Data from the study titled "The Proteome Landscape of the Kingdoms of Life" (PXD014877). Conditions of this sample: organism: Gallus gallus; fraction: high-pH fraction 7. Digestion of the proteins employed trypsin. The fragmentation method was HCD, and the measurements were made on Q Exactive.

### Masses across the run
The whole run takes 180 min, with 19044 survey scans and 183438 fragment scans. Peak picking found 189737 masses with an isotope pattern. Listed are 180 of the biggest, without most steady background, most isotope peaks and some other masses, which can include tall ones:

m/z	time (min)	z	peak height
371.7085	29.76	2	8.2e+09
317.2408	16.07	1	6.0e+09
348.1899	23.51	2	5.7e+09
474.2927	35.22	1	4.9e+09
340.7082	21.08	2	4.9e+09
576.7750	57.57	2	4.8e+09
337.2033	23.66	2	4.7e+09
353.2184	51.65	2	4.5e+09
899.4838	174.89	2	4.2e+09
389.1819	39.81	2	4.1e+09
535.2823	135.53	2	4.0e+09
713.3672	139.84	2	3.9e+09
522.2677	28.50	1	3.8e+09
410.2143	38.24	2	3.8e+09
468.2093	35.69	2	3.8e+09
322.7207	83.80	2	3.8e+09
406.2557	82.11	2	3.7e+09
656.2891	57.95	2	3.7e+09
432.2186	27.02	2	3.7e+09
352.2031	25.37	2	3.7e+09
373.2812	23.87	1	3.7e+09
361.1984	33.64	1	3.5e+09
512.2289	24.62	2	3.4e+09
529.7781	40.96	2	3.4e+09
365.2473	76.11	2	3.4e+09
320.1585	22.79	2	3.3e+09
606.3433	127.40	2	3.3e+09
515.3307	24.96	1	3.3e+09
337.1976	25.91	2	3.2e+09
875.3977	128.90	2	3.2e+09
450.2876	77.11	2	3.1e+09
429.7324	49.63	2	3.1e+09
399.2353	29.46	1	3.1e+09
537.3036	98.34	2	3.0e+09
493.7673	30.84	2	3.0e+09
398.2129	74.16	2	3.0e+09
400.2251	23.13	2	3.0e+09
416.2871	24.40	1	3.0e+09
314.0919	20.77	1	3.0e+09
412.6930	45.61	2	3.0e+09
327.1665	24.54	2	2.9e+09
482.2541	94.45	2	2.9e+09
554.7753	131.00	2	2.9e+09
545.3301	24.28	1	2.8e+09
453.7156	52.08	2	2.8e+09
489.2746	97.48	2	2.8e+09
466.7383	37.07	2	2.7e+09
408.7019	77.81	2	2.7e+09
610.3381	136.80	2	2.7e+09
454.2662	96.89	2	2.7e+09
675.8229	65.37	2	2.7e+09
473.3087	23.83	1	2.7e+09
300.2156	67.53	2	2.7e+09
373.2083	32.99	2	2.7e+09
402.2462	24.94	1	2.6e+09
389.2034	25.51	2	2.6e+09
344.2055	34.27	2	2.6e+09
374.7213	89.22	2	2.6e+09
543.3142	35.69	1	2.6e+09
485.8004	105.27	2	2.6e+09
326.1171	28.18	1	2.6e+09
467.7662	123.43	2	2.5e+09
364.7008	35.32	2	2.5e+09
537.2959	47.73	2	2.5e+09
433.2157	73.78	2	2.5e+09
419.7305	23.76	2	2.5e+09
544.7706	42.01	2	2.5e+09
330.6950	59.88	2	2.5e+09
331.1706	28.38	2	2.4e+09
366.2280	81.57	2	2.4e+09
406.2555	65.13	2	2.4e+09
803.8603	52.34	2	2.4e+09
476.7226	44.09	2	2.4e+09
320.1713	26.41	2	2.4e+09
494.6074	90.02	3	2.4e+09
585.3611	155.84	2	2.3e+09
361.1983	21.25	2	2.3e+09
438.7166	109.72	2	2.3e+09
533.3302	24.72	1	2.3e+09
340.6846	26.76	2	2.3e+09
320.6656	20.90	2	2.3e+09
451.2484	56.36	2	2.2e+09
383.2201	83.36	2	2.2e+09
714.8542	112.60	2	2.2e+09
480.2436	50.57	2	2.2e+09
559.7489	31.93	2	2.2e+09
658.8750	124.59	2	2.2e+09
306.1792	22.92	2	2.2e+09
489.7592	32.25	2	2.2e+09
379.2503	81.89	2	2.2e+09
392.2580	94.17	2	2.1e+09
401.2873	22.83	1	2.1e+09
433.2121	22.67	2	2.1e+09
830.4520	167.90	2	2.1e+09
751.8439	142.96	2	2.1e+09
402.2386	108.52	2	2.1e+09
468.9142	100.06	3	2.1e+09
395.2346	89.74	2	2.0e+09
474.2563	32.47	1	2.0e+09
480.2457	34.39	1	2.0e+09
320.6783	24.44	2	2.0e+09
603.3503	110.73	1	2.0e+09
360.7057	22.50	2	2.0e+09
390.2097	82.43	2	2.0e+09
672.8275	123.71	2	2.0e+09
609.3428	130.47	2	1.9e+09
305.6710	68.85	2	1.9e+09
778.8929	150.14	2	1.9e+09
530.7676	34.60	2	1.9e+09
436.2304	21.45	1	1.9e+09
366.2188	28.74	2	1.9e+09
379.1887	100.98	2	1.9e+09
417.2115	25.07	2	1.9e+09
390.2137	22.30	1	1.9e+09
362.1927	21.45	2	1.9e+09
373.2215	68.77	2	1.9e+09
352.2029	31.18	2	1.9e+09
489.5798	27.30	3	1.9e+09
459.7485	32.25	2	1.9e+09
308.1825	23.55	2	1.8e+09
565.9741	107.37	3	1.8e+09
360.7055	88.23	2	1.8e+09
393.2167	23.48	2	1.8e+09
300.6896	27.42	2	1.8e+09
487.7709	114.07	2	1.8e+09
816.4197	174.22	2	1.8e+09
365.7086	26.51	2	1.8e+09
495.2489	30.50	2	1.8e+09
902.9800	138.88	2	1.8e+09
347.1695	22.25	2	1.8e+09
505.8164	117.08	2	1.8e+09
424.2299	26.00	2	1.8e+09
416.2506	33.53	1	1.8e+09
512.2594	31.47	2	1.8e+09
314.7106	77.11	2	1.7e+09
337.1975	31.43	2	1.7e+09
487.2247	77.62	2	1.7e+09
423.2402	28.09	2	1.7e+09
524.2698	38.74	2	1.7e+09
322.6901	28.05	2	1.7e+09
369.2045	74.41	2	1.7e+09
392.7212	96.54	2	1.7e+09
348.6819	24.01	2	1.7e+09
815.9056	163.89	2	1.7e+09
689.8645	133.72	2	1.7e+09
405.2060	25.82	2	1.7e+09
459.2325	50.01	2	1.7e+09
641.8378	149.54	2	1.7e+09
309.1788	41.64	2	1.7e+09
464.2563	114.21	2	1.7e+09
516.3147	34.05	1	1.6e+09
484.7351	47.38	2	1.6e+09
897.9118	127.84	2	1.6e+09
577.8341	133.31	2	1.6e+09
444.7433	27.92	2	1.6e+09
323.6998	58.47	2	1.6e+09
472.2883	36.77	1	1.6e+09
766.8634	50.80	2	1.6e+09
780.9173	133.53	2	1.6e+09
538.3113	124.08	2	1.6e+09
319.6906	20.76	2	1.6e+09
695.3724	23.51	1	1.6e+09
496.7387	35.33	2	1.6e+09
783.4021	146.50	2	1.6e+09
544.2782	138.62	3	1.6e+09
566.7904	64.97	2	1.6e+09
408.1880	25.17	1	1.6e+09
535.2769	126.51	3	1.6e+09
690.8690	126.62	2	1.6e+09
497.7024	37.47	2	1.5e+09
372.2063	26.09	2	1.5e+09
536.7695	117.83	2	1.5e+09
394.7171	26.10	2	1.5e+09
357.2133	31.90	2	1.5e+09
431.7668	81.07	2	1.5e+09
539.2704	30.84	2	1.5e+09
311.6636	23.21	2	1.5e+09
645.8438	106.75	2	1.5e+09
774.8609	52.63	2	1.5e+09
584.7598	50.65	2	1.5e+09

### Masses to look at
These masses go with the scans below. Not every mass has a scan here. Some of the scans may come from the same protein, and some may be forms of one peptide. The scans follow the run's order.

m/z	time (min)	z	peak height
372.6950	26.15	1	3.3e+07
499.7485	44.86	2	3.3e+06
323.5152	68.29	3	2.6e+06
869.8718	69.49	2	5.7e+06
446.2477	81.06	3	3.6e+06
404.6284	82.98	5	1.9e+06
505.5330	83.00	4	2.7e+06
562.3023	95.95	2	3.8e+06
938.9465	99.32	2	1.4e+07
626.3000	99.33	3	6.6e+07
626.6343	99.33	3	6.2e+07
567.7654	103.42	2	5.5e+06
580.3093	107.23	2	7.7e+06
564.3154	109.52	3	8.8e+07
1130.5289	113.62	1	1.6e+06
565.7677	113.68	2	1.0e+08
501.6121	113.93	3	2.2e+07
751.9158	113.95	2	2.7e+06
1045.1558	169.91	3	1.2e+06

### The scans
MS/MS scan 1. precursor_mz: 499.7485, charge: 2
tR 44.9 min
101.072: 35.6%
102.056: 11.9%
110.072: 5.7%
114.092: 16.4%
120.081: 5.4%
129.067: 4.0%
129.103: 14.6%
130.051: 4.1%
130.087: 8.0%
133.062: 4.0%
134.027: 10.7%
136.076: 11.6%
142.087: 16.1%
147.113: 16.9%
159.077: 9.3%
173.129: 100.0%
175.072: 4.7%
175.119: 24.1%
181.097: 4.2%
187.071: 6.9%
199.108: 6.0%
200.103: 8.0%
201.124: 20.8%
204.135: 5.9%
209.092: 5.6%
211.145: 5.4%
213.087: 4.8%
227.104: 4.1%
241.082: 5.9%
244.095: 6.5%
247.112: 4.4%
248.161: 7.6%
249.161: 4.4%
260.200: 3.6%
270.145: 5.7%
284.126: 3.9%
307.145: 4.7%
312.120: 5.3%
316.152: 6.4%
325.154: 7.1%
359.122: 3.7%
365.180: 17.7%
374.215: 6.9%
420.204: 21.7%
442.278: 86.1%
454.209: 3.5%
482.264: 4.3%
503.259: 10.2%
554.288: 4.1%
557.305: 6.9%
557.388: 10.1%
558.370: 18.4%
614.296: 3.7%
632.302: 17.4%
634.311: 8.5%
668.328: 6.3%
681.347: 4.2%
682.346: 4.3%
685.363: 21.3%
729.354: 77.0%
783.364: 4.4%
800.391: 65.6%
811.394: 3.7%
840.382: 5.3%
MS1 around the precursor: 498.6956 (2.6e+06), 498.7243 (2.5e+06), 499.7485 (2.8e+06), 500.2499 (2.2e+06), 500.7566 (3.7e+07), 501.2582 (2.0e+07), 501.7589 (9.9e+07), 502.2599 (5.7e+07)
Peaks accounted for: y(1) at 175.119; y(3) at 374.215; y(4) at 503.259; y(5) at 632.302; y(6) at 729.354; y(6)++ at 365.180; b(1) at 142.087; b(2) at 270.145; y(5)-H2O at 614.296; y(7)-NH3 at 840.382; y(7)-H2O++ at 420.204; a(1) at 114.092; imm(Q) at 101.072; imm(E) at 102.056
Best candidate: [Acetyl]-VQPEEQAR (good)
Source protein: Propionate--CoA ligase (ACSS2, A0A8V0ZV64)

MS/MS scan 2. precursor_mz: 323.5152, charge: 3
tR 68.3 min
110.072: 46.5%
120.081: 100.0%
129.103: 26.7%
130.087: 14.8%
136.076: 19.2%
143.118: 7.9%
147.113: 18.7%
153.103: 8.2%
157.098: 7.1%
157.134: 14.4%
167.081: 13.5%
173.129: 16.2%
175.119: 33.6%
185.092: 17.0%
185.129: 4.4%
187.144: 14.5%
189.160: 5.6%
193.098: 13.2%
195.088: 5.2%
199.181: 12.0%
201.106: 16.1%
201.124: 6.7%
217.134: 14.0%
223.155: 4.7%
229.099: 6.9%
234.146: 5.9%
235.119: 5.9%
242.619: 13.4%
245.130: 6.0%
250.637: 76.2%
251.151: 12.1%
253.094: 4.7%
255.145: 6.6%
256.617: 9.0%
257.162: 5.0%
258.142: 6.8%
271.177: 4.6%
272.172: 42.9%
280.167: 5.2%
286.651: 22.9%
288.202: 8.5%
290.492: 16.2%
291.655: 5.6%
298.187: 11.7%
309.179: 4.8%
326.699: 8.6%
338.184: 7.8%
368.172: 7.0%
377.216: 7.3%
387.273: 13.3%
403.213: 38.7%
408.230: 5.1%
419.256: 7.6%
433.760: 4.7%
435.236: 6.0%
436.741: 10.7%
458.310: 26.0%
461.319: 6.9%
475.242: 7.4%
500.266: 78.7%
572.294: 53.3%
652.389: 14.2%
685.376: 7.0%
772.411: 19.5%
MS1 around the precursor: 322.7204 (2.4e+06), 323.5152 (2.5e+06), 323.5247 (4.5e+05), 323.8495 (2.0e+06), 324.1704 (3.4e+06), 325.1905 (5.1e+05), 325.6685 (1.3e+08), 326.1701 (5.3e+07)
Peaks accounted for: y(1) at 175.119; y(2) at 338.184; y(3) at 475.242; y(4) at 572.294; y(4)++ at 286.651; y(5) at 685.376; y(6) at 772.411; y(6)+++ at 258.142; y(7)++ at 435.236; y(7)+++ at 290.492; imm(H) at 110.072; imm(Y) at 136.076
Best candidate: VPSLPHYR (firm)
Source protein: Propionate--CoA ligase (ACSS2, A0A8V0ZV64)

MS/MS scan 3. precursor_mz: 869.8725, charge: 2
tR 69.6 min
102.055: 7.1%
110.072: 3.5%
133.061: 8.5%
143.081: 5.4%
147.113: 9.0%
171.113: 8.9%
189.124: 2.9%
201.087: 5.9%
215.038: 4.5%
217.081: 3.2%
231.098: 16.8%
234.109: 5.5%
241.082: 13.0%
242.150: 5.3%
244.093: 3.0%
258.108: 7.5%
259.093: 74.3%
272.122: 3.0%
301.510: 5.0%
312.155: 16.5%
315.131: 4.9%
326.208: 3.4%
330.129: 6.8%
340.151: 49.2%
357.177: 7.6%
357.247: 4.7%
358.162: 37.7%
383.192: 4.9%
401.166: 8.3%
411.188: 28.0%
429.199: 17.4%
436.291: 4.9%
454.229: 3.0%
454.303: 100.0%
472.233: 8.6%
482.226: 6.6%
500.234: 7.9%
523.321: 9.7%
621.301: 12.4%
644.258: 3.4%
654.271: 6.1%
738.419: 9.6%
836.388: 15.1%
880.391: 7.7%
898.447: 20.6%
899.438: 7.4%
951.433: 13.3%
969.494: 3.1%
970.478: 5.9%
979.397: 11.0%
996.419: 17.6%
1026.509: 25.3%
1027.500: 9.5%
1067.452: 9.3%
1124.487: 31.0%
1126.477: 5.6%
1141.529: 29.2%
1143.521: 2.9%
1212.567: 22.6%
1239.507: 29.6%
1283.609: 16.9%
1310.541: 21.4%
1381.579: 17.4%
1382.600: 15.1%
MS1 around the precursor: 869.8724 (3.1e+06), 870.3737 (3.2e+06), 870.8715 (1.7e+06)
Peaks accounted for: y(1) at 147.113; y(3) at 357.247; y(4) at 454.303; y(5) at 621.301; y(7) at 836.388; y(8) at 996.419; y(9) at 1067.452; y(10) at 1124.487; y(11) at 1239.507; y(12) at 1310.541; y(13) at 1381.579; b(2) at 259.093; b(3) at 358.162; b(4) at 429.199; b(5) at 500.234; y(4)-H2O at 436.291; y(5)-H3PO4 at 523.321; y(7)-H3PO4 at 738.419; y(8)-H3PO4 at 898.447; y(8)-NH3 at 979.397; y(9)-H3PO4 at 969.494; y(10)-H3PO4 at 1026.509; y(11)-H3PO4 at 1141.529; y(12)-H3PO4 at 1212.567; y(13)-H3PO4 at 1283.609; b(2)-H2O at 241.082; b(3)-H2O at 340.151; b(4)-H2O at 411.188; b(5)-H2O at 482.226; b(7)-H2O at 654.271; a(1) at 102.055; a(2) at 231.098; internal-AA at 143.081; internal-VA at 171.113; internal-VAA at 242.150; internal-ADG at 244.093; internal-AAD at 258.108; internal-AADG at 315.131; internal-VAAD at 357.177
Best candidate: EEVAADGAC[Carbamidomethyl]SQS[Phospho]PPLK (firm)
Source protein: Propionate--CoA ligase (ACSS2, A0A8V0ZV64)

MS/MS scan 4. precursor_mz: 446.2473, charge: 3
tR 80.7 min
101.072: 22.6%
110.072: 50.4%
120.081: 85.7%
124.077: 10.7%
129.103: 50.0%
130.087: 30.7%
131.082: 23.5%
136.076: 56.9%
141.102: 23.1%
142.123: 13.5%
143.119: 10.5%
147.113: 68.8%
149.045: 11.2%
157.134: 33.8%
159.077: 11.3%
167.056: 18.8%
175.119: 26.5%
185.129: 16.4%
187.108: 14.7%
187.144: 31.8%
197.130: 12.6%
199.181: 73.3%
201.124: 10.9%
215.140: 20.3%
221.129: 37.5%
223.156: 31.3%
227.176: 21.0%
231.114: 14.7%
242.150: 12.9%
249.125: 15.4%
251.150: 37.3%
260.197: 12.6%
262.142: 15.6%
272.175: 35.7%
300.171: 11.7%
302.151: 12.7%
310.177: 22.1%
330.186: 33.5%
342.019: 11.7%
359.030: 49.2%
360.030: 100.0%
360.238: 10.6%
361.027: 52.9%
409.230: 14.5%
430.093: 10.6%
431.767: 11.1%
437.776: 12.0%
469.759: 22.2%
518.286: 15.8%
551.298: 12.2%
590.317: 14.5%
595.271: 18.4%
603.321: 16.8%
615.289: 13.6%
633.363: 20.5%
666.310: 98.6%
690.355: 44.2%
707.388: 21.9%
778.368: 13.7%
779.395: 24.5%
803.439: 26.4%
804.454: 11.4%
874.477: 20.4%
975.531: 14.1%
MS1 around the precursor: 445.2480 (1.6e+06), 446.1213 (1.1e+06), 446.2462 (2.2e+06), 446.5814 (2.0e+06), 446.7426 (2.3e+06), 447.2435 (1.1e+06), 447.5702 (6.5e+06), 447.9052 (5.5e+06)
Peaks accounted for: y(1) at 175.119; y(2) at 360.238; y(4) at 603.321; y(5) at 690.355; y(6) at 803.439; y(7) at 874.477; y(8) at 975.531; b(2) at 215.140; b(2)-H2O at 197.130; a(2) at 187.144; imm(F) at 120.081
Best candidate: ITFTALSNEK[Carbamidomethyl]R (fair)
Source protein: Forkhead box protein K2 (FOXK2, A0A8V1AK98), if the peptide is right

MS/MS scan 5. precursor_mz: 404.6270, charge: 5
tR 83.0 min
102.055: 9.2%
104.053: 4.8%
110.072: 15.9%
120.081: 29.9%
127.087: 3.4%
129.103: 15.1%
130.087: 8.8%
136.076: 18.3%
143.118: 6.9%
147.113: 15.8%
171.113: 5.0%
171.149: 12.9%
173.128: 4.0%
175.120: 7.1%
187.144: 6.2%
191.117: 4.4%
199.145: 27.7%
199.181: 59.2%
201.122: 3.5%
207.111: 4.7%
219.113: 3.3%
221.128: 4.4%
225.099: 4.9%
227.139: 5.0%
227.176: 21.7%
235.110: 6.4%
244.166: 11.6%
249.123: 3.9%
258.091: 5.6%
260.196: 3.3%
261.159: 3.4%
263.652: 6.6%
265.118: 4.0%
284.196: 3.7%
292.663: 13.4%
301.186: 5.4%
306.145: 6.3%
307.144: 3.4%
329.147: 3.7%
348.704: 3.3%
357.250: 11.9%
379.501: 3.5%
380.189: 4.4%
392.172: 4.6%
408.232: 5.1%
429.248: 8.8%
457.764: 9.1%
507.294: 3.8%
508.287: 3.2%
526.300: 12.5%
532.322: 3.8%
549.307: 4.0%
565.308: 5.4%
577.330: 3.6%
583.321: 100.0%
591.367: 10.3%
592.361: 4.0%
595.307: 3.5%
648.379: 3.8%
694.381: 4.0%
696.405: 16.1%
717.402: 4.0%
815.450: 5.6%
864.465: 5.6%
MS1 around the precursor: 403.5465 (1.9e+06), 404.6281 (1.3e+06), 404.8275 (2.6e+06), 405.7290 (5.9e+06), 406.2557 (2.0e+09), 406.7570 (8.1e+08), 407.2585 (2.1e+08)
Peaks accounted for: y(1) at 147.113; y(2) at 260.196; y(3) at 357.250; y(5) at 591.367; y(7) at 815.450; y(7)++ at 408.232; y(8)++ at 457.764; y(9)++ at 507.294; b(2) at 227.176; b(3) at 284.196; b(6) at 549.307; b(7) at 648.379; b(9) at 864.465; y(1)-H2O at 129.103; y(1)-NH3 at 130.087; b(8)-H2O at 717.402; a(2) at 199.181; imm(E) at 102.055; imm(H) at 110.072
Best candidate: LLGHGAVSEAAVVSHPHPLK (firm)
Source protein: Propionate--CoA ligase (ACSS2, A0A8V0ZV64)

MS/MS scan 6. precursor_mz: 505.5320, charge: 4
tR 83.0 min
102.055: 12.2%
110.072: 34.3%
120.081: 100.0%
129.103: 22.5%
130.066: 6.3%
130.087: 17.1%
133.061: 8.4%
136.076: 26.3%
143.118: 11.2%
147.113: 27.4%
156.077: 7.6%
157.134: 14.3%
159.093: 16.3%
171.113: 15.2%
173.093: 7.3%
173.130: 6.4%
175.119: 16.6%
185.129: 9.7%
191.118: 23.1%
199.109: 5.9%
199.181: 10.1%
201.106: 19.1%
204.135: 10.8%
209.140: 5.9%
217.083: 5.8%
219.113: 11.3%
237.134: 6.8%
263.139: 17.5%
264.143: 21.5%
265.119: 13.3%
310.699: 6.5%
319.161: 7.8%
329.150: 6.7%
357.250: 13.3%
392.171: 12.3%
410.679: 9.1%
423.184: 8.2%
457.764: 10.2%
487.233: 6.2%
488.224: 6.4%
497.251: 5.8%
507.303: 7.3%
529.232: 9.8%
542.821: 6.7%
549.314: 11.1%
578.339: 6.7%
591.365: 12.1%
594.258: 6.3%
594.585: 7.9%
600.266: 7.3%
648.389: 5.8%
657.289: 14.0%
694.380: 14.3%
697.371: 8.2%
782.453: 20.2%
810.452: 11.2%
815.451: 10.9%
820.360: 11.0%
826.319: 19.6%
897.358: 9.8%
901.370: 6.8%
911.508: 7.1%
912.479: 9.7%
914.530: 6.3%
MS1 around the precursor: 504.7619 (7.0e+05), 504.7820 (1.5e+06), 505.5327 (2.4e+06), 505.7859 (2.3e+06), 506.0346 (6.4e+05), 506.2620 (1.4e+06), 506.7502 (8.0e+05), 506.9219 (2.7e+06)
Same neutral mass as scan 5, at another charge and at about the same time. The peaks in common include scan 5's b(6), b(7), y(1), y(3), y(5), y(7), y(8)++ and y(9)++.
Peaks accounted for: y(1) at 147.113; y(3) at 357.250; y(5) at 591.365; y(7) at 815.451; y(8) at 914.530; y(8)++ at 457.764; y(9)++ at 507.303; y(10)++ at 542.821; y(11)++ at 578.339; b(6) at 549.314; b(7) at 648.389; y(1)-H2O at 129.103; y(1)-NH3 at 130.087; a(2) at 199.181; imm(E) at 102.055; imm(H) at 110.072
Best candidate: LLGHGAVSEAAVVSHPHPLK (firm)
Source protein: Propionate--CoA ligase (ACSS2, A0A8V0ZV64)

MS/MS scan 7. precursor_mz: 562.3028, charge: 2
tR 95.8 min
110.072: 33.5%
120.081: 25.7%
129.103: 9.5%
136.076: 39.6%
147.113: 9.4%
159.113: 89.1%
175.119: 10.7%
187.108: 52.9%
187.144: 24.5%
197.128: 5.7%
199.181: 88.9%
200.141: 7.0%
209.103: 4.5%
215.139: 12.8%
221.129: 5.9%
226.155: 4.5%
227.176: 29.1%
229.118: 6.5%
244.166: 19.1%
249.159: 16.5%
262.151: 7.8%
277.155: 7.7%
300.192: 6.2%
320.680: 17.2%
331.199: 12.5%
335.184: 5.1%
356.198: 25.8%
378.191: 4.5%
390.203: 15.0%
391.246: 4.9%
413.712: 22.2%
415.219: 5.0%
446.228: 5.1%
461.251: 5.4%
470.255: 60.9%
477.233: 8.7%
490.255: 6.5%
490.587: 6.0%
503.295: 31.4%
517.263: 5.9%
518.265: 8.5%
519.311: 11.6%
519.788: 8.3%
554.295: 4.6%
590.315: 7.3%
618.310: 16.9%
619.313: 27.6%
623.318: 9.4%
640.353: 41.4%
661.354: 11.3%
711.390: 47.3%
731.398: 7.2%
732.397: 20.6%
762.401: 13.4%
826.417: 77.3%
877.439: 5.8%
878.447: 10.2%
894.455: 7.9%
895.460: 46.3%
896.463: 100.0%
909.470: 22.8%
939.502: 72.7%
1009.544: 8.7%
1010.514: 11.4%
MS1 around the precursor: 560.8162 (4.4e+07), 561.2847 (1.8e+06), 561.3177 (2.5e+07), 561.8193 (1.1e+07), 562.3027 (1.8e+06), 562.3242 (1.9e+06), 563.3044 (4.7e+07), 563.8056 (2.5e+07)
Peaks accounted for: y(1) at 147.113; y(3) at 390.203; y(4) at 477.233; y(5) at 590.315; y(6) at 661.354; y(7) at 762.401; y(8) at 909.470; y(9) at 1010.514; b(2) at 215.139; y(1)-H2O at 129.103; y(8)-H2O++ at 446.228; b(2)-H2O at 197.128; a(2) at 187.144; imm(F) at 120.081
Best candidate: ITFTALSNEK (good)
Source protein: Forkhead box protein K2 (FOXK2, A0A8V1AK98)
Likely interfering peptide: LIYLTADSPK, 2+, precursor 560.82. Ions: b(2) at 227.176; y(2) at 244.166; y(3) at 331.199; y(5) at 517.263; y(6) at 618.310; y(7) at 731.398; y(8) at 894.455

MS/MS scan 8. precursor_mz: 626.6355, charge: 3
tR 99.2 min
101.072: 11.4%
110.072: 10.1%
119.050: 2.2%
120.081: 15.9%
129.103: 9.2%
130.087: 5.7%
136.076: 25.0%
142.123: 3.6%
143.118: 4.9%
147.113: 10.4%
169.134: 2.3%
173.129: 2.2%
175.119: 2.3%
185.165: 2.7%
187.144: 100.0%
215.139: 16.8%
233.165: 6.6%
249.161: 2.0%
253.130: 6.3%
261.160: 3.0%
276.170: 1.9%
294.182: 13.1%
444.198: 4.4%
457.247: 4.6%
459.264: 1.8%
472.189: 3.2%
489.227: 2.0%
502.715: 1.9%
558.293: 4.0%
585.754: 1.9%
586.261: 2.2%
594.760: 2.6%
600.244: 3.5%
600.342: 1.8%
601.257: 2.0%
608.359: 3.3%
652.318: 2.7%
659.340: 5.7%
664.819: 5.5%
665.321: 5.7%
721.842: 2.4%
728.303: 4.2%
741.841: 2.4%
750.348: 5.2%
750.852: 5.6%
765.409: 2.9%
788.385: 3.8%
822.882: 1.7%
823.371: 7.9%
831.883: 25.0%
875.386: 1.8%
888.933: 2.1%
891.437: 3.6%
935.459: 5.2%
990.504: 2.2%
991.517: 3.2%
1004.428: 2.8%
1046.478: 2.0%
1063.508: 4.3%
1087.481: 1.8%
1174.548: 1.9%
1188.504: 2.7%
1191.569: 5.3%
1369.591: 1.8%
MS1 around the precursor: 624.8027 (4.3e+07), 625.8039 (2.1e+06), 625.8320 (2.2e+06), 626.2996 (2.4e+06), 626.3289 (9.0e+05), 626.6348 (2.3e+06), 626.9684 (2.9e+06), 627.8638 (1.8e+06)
Peaks accounted for: y(1) at 147.113; y(2) at 294.182; y(3) at 457.247; y(4) at 558.293; y(5) at 659.340; y(6) at 788.385; y(7) at 935.459; y(8) at 1063.508; y(9) at 1191.569; y(10)++ at 664.819; y(11)++ at 721.842; y(12)++ at 750.348; y(13)++ at 831.883; b(2) at 215.139; y(1)-H2O at 129.103; y(1)-NH3 at 130.087; y(2)-H2O at 276.170; y(8)-NH3 at 1046.478; y(9)-NH3 at 1174.548; y(12)-NH3++ at 741.841; y(13)-H2O++ at 822.882; y(13)-NH3++ at 823.371; a(2) at 187.144; imm(Q) at 101.072; imm(H) at 110.072; imm(F) at 120.081; imm(Y) at 136.076; y(10)++ iso1 at 665.321; y(12)++ iso1 at 750.852
Best candidate: TLYGNHQQFETTYFK picked at isotope +1 (firm)
Source protein: Propionate--CoA ligase (ACSS2, A0A8V0ZV64)

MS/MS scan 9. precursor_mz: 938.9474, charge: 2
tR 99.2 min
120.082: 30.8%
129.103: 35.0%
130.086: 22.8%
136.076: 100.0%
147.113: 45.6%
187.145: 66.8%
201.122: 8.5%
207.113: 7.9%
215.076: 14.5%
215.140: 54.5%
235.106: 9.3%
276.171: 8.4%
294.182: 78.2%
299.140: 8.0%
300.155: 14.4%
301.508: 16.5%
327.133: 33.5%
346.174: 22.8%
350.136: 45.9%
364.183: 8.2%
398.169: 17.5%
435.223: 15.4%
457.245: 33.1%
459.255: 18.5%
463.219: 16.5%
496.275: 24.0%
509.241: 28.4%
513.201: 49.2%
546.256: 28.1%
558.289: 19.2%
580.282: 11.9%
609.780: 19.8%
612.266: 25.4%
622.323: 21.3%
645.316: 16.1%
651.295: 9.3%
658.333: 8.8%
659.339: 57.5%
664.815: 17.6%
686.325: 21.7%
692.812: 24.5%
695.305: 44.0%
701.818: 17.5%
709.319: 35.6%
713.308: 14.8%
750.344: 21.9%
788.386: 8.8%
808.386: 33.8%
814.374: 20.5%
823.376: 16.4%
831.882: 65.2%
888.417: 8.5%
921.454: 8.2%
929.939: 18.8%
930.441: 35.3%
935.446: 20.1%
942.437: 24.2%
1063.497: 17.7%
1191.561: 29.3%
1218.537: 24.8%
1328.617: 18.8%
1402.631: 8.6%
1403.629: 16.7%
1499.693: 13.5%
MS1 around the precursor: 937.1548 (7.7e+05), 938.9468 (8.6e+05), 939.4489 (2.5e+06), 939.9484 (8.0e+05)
Peaks accounted for: y(1) at 147.113; y(2) at 294.182; y(3) at 457.245; y(4) at 558.289; y(5) at 659.339; y(6) at 788.386; y(7) at 935.446; y(8) at 1063.497; y(9) at 1191.561; y(10) at 1328.617; y(10)++ at 664.815; y(12) at 1499.693; y(12)++ at 750.344; y(13)++ at 831.882; y(14)++ at 888.417; b(2) at 215.140; b(4) at 435.223; b(6) at 686.325; b(7) at 814.374; b(8) at 942.437; b(10) at 1218.537; b(10)++ at 609.780; y(1)-H2O at 129.103; y(1)-NH3 at 130.086; y(2)-H2O at 276.171; y(13)-NH3++ at 823.376; b(8)-NH3++ at 463.219; b(11)-H2O++ at 651.295; b(12)-H2O at 1402.631; b(12)-NH3 at 1403.629; b(12)-H2O++ at 701.818; a(2) at 187.145; a(6) at 658.333; precursor-H2O++ at 929.939; precursor-NH3++ at 930.441; imm(F) at 120.082; imm(Y) at 136.076
Best candidate: TLYGNHQQFETTYFK (firm)
Source protein: Propionate--CoA ligase (ACSS2, A0A8V0ZV64)

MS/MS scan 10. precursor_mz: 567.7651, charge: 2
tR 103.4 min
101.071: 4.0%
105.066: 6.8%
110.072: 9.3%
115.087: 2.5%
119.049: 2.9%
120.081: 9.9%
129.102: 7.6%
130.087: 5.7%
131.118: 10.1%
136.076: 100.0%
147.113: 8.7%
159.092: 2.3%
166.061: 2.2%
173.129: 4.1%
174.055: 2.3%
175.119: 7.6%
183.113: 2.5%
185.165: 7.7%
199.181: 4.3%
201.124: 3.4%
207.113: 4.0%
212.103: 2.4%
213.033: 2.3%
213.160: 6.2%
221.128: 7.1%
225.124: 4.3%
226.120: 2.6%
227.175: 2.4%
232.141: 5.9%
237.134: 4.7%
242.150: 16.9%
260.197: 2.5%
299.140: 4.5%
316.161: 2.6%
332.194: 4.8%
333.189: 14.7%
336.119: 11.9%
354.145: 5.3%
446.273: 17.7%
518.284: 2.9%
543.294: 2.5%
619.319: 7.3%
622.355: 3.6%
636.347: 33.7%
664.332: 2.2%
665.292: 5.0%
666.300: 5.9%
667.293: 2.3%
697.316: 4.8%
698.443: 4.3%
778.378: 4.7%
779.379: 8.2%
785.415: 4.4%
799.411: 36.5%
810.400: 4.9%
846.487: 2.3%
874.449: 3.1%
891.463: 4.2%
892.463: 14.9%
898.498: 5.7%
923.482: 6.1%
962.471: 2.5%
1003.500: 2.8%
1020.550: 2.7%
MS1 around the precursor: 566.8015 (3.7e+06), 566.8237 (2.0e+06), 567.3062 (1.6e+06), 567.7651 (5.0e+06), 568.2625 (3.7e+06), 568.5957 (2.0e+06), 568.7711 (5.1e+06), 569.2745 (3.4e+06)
Peaks accounted for: y(1) at 175.119; y(2) at 232.141; y(3) at 333.189; y(4) at 446.273; y(5) at 636.347; y(6) at 799.411; y(7) at 962.471; b(3) at 336.119; y(3)-NH3 at 316.161; y(5)-NH3 at 619.319; internal-YW[Trp->Kynurenin] at 354.145; imm(Y) at 136.076; imm(W) at 159.092
Best candidate: DGYYW[Trp->Kynurenin]ITGR (good)
Source protein: Propionate--CoA ligase (ACSS2, A0A8V0ZV64) (or a close relative)

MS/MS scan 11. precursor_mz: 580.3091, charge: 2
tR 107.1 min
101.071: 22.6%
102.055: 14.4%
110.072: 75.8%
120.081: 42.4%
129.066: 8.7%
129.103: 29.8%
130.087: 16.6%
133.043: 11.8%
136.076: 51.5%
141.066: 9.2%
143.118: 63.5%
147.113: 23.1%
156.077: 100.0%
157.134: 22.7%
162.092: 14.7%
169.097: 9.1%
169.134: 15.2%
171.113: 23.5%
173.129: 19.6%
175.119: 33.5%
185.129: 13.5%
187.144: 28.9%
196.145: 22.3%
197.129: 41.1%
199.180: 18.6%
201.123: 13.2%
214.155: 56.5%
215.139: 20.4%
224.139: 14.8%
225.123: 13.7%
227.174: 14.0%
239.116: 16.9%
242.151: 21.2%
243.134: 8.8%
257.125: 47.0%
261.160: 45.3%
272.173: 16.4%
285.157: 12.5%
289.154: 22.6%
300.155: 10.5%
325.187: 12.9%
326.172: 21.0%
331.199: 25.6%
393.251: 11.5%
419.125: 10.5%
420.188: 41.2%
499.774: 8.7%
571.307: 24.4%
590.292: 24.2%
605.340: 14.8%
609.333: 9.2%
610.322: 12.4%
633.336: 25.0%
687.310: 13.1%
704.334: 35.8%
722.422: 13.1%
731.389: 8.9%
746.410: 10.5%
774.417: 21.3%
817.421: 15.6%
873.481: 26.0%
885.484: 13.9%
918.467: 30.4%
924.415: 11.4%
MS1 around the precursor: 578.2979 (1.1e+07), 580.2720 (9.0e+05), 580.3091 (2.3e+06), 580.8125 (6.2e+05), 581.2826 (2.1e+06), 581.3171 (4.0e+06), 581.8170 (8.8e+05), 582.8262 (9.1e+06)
Peaks accounted for: y(1) at 156.077; y(2) at 257.125; y(3) at 420.188; y(5) at 590.292; y(6) at 704.334; y(7) at 817.421; y(8) at 918.467; b(2) at 242.151; y(2)-H2O at 239.116; y(6)-NH3 at 687.310; b(2)-H2O at 224.139; b(2)-NH3 at 225.123; b(3)-H2O at 325.187; b(3)-NH3 at 326.172; b(6)-H2O at 609.333; b(6)-NH3 at 610.322; b(7)-H2O at 722.422; b(8)-H2O at 885.484; a(1) at 101.071; a(2) at 214.155; precursor-H2O++ at 571.307; internal-GI-CO at 143.118; internal-GI at 171.113; internal-LT-CO at 187.144; internal-LT-H2O at 197.129; internal-LT at 215.139; internal-LNG at 285.157; imm(H) at 110.072; imm(Y) at 136.076
Best candidate: QLTLNGIYTH (firm)
Source protein: Forkhead box protein K2 (FOXK2, A0A8V1AK98)

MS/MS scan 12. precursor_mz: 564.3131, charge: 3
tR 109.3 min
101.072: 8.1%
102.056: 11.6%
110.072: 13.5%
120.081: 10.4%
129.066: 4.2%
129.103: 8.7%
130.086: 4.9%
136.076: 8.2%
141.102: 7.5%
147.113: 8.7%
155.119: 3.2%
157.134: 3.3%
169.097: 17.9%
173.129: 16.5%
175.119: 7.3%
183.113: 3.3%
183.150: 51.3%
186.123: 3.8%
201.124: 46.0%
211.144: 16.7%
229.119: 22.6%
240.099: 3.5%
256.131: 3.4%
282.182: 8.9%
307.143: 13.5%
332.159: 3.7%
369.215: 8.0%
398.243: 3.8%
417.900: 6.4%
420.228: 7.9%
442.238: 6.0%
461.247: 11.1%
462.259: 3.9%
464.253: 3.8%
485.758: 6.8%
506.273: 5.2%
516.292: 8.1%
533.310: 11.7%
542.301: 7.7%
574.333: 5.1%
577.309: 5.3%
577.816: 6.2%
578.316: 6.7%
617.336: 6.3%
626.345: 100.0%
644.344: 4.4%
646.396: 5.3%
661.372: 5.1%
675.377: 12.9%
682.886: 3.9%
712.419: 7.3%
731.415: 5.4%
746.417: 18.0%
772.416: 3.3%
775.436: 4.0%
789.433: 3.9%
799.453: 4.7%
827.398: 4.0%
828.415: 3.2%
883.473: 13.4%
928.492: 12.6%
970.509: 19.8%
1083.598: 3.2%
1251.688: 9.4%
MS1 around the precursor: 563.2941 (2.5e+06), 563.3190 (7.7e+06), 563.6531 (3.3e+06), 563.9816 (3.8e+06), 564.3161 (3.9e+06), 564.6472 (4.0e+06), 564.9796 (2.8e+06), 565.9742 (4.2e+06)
Peaks accounted for: y(1) at 175.119; y(5) at 461.247; y(6) at 574.333; y(7) at 675.377; y(8) at 746.417; y(9) at 883.473; y(9)++ at 442.238; y(10) at 970.509; y(10)++ at 485.758; y(11) at 1083.598; y(11)++ at 542.301; y(12)++ at 577.816; y(13) at 1251.688; y(13)++ at 626.345; y(14)++ at 682.886; y(15)++ at 731.415; b(2) at 229.119; y(13)-H2O++ at 617.336; a(2) at 201.124; internal-GA-CO at 101.072; internal-GA at 129.066; internal-PA-CO at 141.102; internal-PA at 169.097; internal-PI-CO at 183.150; internal-PI at 211.144; internal-IPA at 282.182; internal-PAIS at 369.215; internal-PAISH at 506.273; internal-PAISHA at 577.309; imm(E) at 102.056; imm(H) at 110.072; y(12)++ iso1 at 578.316
Best candidate: VEPIPAISHATIGAASR picked at isotope +1 (firm)
Source protein: Forkhead box protein K2 (FOXK2, A0A8V1AK98)

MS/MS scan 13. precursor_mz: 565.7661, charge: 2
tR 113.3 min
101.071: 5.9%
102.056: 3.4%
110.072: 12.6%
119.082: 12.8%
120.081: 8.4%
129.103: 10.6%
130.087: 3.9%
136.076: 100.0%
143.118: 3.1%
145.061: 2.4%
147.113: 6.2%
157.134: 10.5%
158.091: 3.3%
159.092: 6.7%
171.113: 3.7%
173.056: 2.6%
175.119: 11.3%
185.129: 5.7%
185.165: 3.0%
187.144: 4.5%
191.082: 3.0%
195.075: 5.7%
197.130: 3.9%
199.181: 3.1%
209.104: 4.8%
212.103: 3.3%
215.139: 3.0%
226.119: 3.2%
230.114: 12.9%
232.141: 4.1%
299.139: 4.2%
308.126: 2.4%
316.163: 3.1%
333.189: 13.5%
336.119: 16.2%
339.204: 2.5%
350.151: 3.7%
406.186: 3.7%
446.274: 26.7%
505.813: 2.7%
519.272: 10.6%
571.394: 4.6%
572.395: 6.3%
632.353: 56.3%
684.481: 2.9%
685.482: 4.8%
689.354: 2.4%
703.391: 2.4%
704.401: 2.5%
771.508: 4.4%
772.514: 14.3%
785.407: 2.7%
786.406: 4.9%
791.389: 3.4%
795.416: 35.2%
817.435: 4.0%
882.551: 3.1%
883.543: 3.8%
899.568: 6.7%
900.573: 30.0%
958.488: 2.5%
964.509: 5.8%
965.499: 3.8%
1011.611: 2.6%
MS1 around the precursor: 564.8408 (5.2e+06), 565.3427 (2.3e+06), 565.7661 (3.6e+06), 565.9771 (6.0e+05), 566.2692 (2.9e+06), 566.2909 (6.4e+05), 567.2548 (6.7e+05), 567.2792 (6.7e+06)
Relative to scan 10, the neutral mass is about 4.00 Da lighter. Shared peaks include scan 10's b(3), y(1), y(2), y(3) and y(4). Moved by the same mass: that scan's y(5) to 632.353, y(6) to 795.416, y(7) to 958.488.
Peaks accounted for: y(1) at 175.119; y(2) at 232.141; y(3) at 333.189; y(4) at 446.274; y(5) at 632.353; y(6) at 795.416; y(7) at 958.488; b(2) at 173.056; b(3) at 336.119; y(1)-NH3 at 158.091; y(3)-NH3 at 316.163; a(2) at 145.061; a(3) at 308.126; internal-IT-CO at 187.144; internal-IT-H2O at 197.130; internal-IT at 215.139; internal-YW at 350.151; imm(Y) at 136.076; imm(W) at 159.092
Best candidate: DGYYWITGR (good)
Source protein: Propionate--CoA ligase (ACSS2, A0A8V0ZV64) (or a close relative)
Likely interfering peptide: TQQSLALLVR, 2+, precursor 564.84. Ions: b(2) at 230.114; y(5) at 571.394; y(6) at 684.481; y(7) at 771.508; y(8) at 899.568

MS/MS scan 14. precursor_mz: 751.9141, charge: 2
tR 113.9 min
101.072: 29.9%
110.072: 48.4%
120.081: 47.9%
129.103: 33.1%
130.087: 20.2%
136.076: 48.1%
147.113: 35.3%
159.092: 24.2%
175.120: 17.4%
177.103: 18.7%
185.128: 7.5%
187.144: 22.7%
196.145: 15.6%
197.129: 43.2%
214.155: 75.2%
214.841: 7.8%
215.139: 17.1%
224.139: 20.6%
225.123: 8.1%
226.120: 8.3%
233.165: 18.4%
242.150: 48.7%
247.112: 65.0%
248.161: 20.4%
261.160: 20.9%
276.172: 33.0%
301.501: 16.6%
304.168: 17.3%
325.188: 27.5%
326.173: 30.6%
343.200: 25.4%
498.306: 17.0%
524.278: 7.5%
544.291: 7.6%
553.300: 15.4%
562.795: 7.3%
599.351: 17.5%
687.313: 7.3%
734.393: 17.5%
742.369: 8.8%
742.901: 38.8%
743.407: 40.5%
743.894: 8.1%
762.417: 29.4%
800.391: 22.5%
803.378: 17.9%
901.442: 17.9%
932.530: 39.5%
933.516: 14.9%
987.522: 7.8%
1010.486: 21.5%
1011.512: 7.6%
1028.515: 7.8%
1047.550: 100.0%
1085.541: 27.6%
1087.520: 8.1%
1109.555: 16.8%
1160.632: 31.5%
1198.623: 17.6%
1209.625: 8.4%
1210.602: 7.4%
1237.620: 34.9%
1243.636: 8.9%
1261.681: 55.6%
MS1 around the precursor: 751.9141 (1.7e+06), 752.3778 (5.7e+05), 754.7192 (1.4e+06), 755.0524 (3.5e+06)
Compared with scan 11, this peptide measures about 343.21 Da heavier. Recurring here: that scan's b(2). Shifted by that mass: scan 11's y(6) to 1047.550 (y(9) here), y(7) to 1160.632 (y(10) here), y(8) to 1261.681 (y(11) here).
Peaks accounted for: y(1) at 147.113; y(2) at 248.161; y(4) at 498.306; y(5) at 599.351; y(6) at 762.417; y(8) at 932.530; y(9) at 1047.550; y(9)++ at 524.278; y(10) at 1160.632; y(11) at 1261.681; b(2) at 242.150; b(3) at 343.200; y(1)-H2O at 129.103; y(1)-NH3 at 130.087; b(2)-H2O at 224.139; b(2)-NH3 at 225.123; b(3)-H2O at 325.188; b(3)-NH3 at 326.173; b(5)-H2O at 553.300; b(9)-H2O at 987.522; b(10)-H2O++ at 562.795; a(1) at 101.072; a(2) at 214.155; precursor-NH3++ at 743.407; internal-LT-CO at 187.144; internal-LT-H2O at 197.129; internal-LT at 215.139; imm(H) at 110.072; imm(Y) at 136.076
Best candidate: QLTLN[Deamidated]GIYTHITK (firm)
Source protein: Forkhead box protein K2 (FOXK2, A0A8V1AK98)

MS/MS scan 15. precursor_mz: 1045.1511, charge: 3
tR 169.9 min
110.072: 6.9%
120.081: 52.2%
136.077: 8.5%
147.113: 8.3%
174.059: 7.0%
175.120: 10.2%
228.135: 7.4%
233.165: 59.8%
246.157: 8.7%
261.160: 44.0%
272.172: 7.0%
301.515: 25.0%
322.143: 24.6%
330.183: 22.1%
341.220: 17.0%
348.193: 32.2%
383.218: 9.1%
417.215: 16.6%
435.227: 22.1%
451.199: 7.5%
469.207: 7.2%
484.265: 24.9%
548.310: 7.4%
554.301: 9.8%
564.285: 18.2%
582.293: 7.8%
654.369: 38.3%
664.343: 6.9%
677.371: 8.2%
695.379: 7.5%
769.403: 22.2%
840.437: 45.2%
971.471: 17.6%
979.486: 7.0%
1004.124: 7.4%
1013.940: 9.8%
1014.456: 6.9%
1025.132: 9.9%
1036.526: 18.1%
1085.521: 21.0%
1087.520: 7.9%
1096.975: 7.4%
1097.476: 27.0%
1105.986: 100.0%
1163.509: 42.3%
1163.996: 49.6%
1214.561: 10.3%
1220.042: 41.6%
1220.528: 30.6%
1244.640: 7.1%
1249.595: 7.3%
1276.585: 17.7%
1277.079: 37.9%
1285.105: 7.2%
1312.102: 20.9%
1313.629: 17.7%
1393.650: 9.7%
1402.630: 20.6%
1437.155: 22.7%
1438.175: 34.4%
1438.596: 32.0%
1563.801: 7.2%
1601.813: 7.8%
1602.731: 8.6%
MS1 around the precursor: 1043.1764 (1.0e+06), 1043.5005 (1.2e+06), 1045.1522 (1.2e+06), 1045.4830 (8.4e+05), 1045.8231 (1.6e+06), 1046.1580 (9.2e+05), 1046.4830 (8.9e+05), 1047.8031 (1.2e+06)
Peaks accounted for: y(1) at 175.120; y(2) at 246.157; y(3) at 383.218; y(4) at 484.265; y(6) at 654.369; y(7) at 769.403; y(8) at 840.437; y(9) at 971.471; y(10) at 1085.521; y(11) at 1214.561; y(13) at 1402.630; y(15) at 1602.731; y(19)++ at 1013.940; y(21)++ at 1105.986; y(22)++ at 1163.509; y(23)++ at 1220.042; y(24)++ at 1276.585; y(25)++ at 1312.102; y(26)++ at 1393.650; y(27)++ at 1437.155; b(2) at 261.160; b(3) at 348.193; b(5) at 582.293; b(6) at 695.379; b(11) at 1244.640; y(21)-H2O++ at 1096.975; y(21)-NH3++ at 1097.476; b(3)-H2O at 330.183; b(5)-H2O at 564.285; b(6)-H2O at 677.371; a(2) at 233.165; a(5) at 554.301; internal-SYA at 322.143; internal-LSYA at 435.227; internal-PSHE at 451.199; imm(H) at 110.072; imm(F) at 120.081; imm(Y) at 136.077; y(24)++ iso1 at 1277.079
Best candidate: FLSYALIDPSHEGTAEGMENMADAVTHAR (firm)
Source protein: Golgi-specific brefeldin A-resistance guanine nucleotide exchange factor 1 (GBF1, A0A8V0ZGA4)

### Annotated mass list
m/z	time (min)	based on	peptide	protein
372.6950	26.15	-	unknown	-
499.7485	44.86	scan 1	[Acetyl]-VQPEEQAR	ACSS2
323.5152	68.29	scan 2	VPSLPHYR	ACSS2
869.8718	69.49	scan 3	EEVAADGAC[Carbamidomethyl]SQS[Phospho]PPLK	ACSS2
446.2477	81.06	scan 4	ITFTALSNEK[Carbamidomethyl]R (uncertain)	FOXK2, if the peptide is right
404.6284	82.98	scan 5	LLGHGAVSEAAVVSHPHPLK	ACSS2
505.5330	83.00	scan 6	LLGHGAVSEAAVVSHPHPLK	ACSS2
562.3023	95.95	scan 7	ITFTALSNEK	FOXK2
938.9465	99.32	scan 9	TLYGNHQQFETTYFK	ACSS2
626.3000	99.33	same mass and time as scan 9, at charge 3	TLYGNHQQFETTYFK	ACSS2
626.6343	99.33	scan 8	TLYGNHQQFETTYFK picked at isotope +1	ACSS2
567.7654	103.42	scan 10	DGYYW[Trp->Kynurenin]ITGR	ACSS2 (or a close relative)
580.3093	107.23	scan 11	QLTLNGIYTH	FOXK2
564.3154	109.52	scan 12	VEPIPAISHATIGAASR picked at isotope +1	FOXK2
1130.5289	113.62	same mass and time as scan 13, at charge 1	DGYYWITGR	ACSS2 (or a close relative)
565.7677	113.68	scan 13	DGYYWITGR	ACSS2 (or a close relative)
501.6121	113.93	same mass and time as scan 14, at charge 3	QLTLN[Deamidated]GIYTHITK	FOXK2
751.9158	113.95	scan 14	QLTLN[Deamidated]GIYTHITK	FOXK2
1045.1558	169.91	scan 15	FLSYALIDPSHEGTAEGMENMADAVTHAR	GBF1

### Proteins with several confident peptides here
- Scans 1, 2, 3, 5, 6, 8, 9, 10 and 13: 6 peptides of Propionate--CoA ligase (ACSS2, A0A8V0ZV64). These scans cover residues 2-9, 23-30, 238-253, 523-537, 554-562 and 583-602 of its 729 residues. 1 of the peptides could also come from a close relative.
- Scans 7, 11, 12 and 14: 4 peptides of Forkhead box protein K2 (FOXK2, A0A8V1AK98). These scans cover residues 128-137, 254-266 and 504-520 of its 636 residues. Scan 4 may belong here too.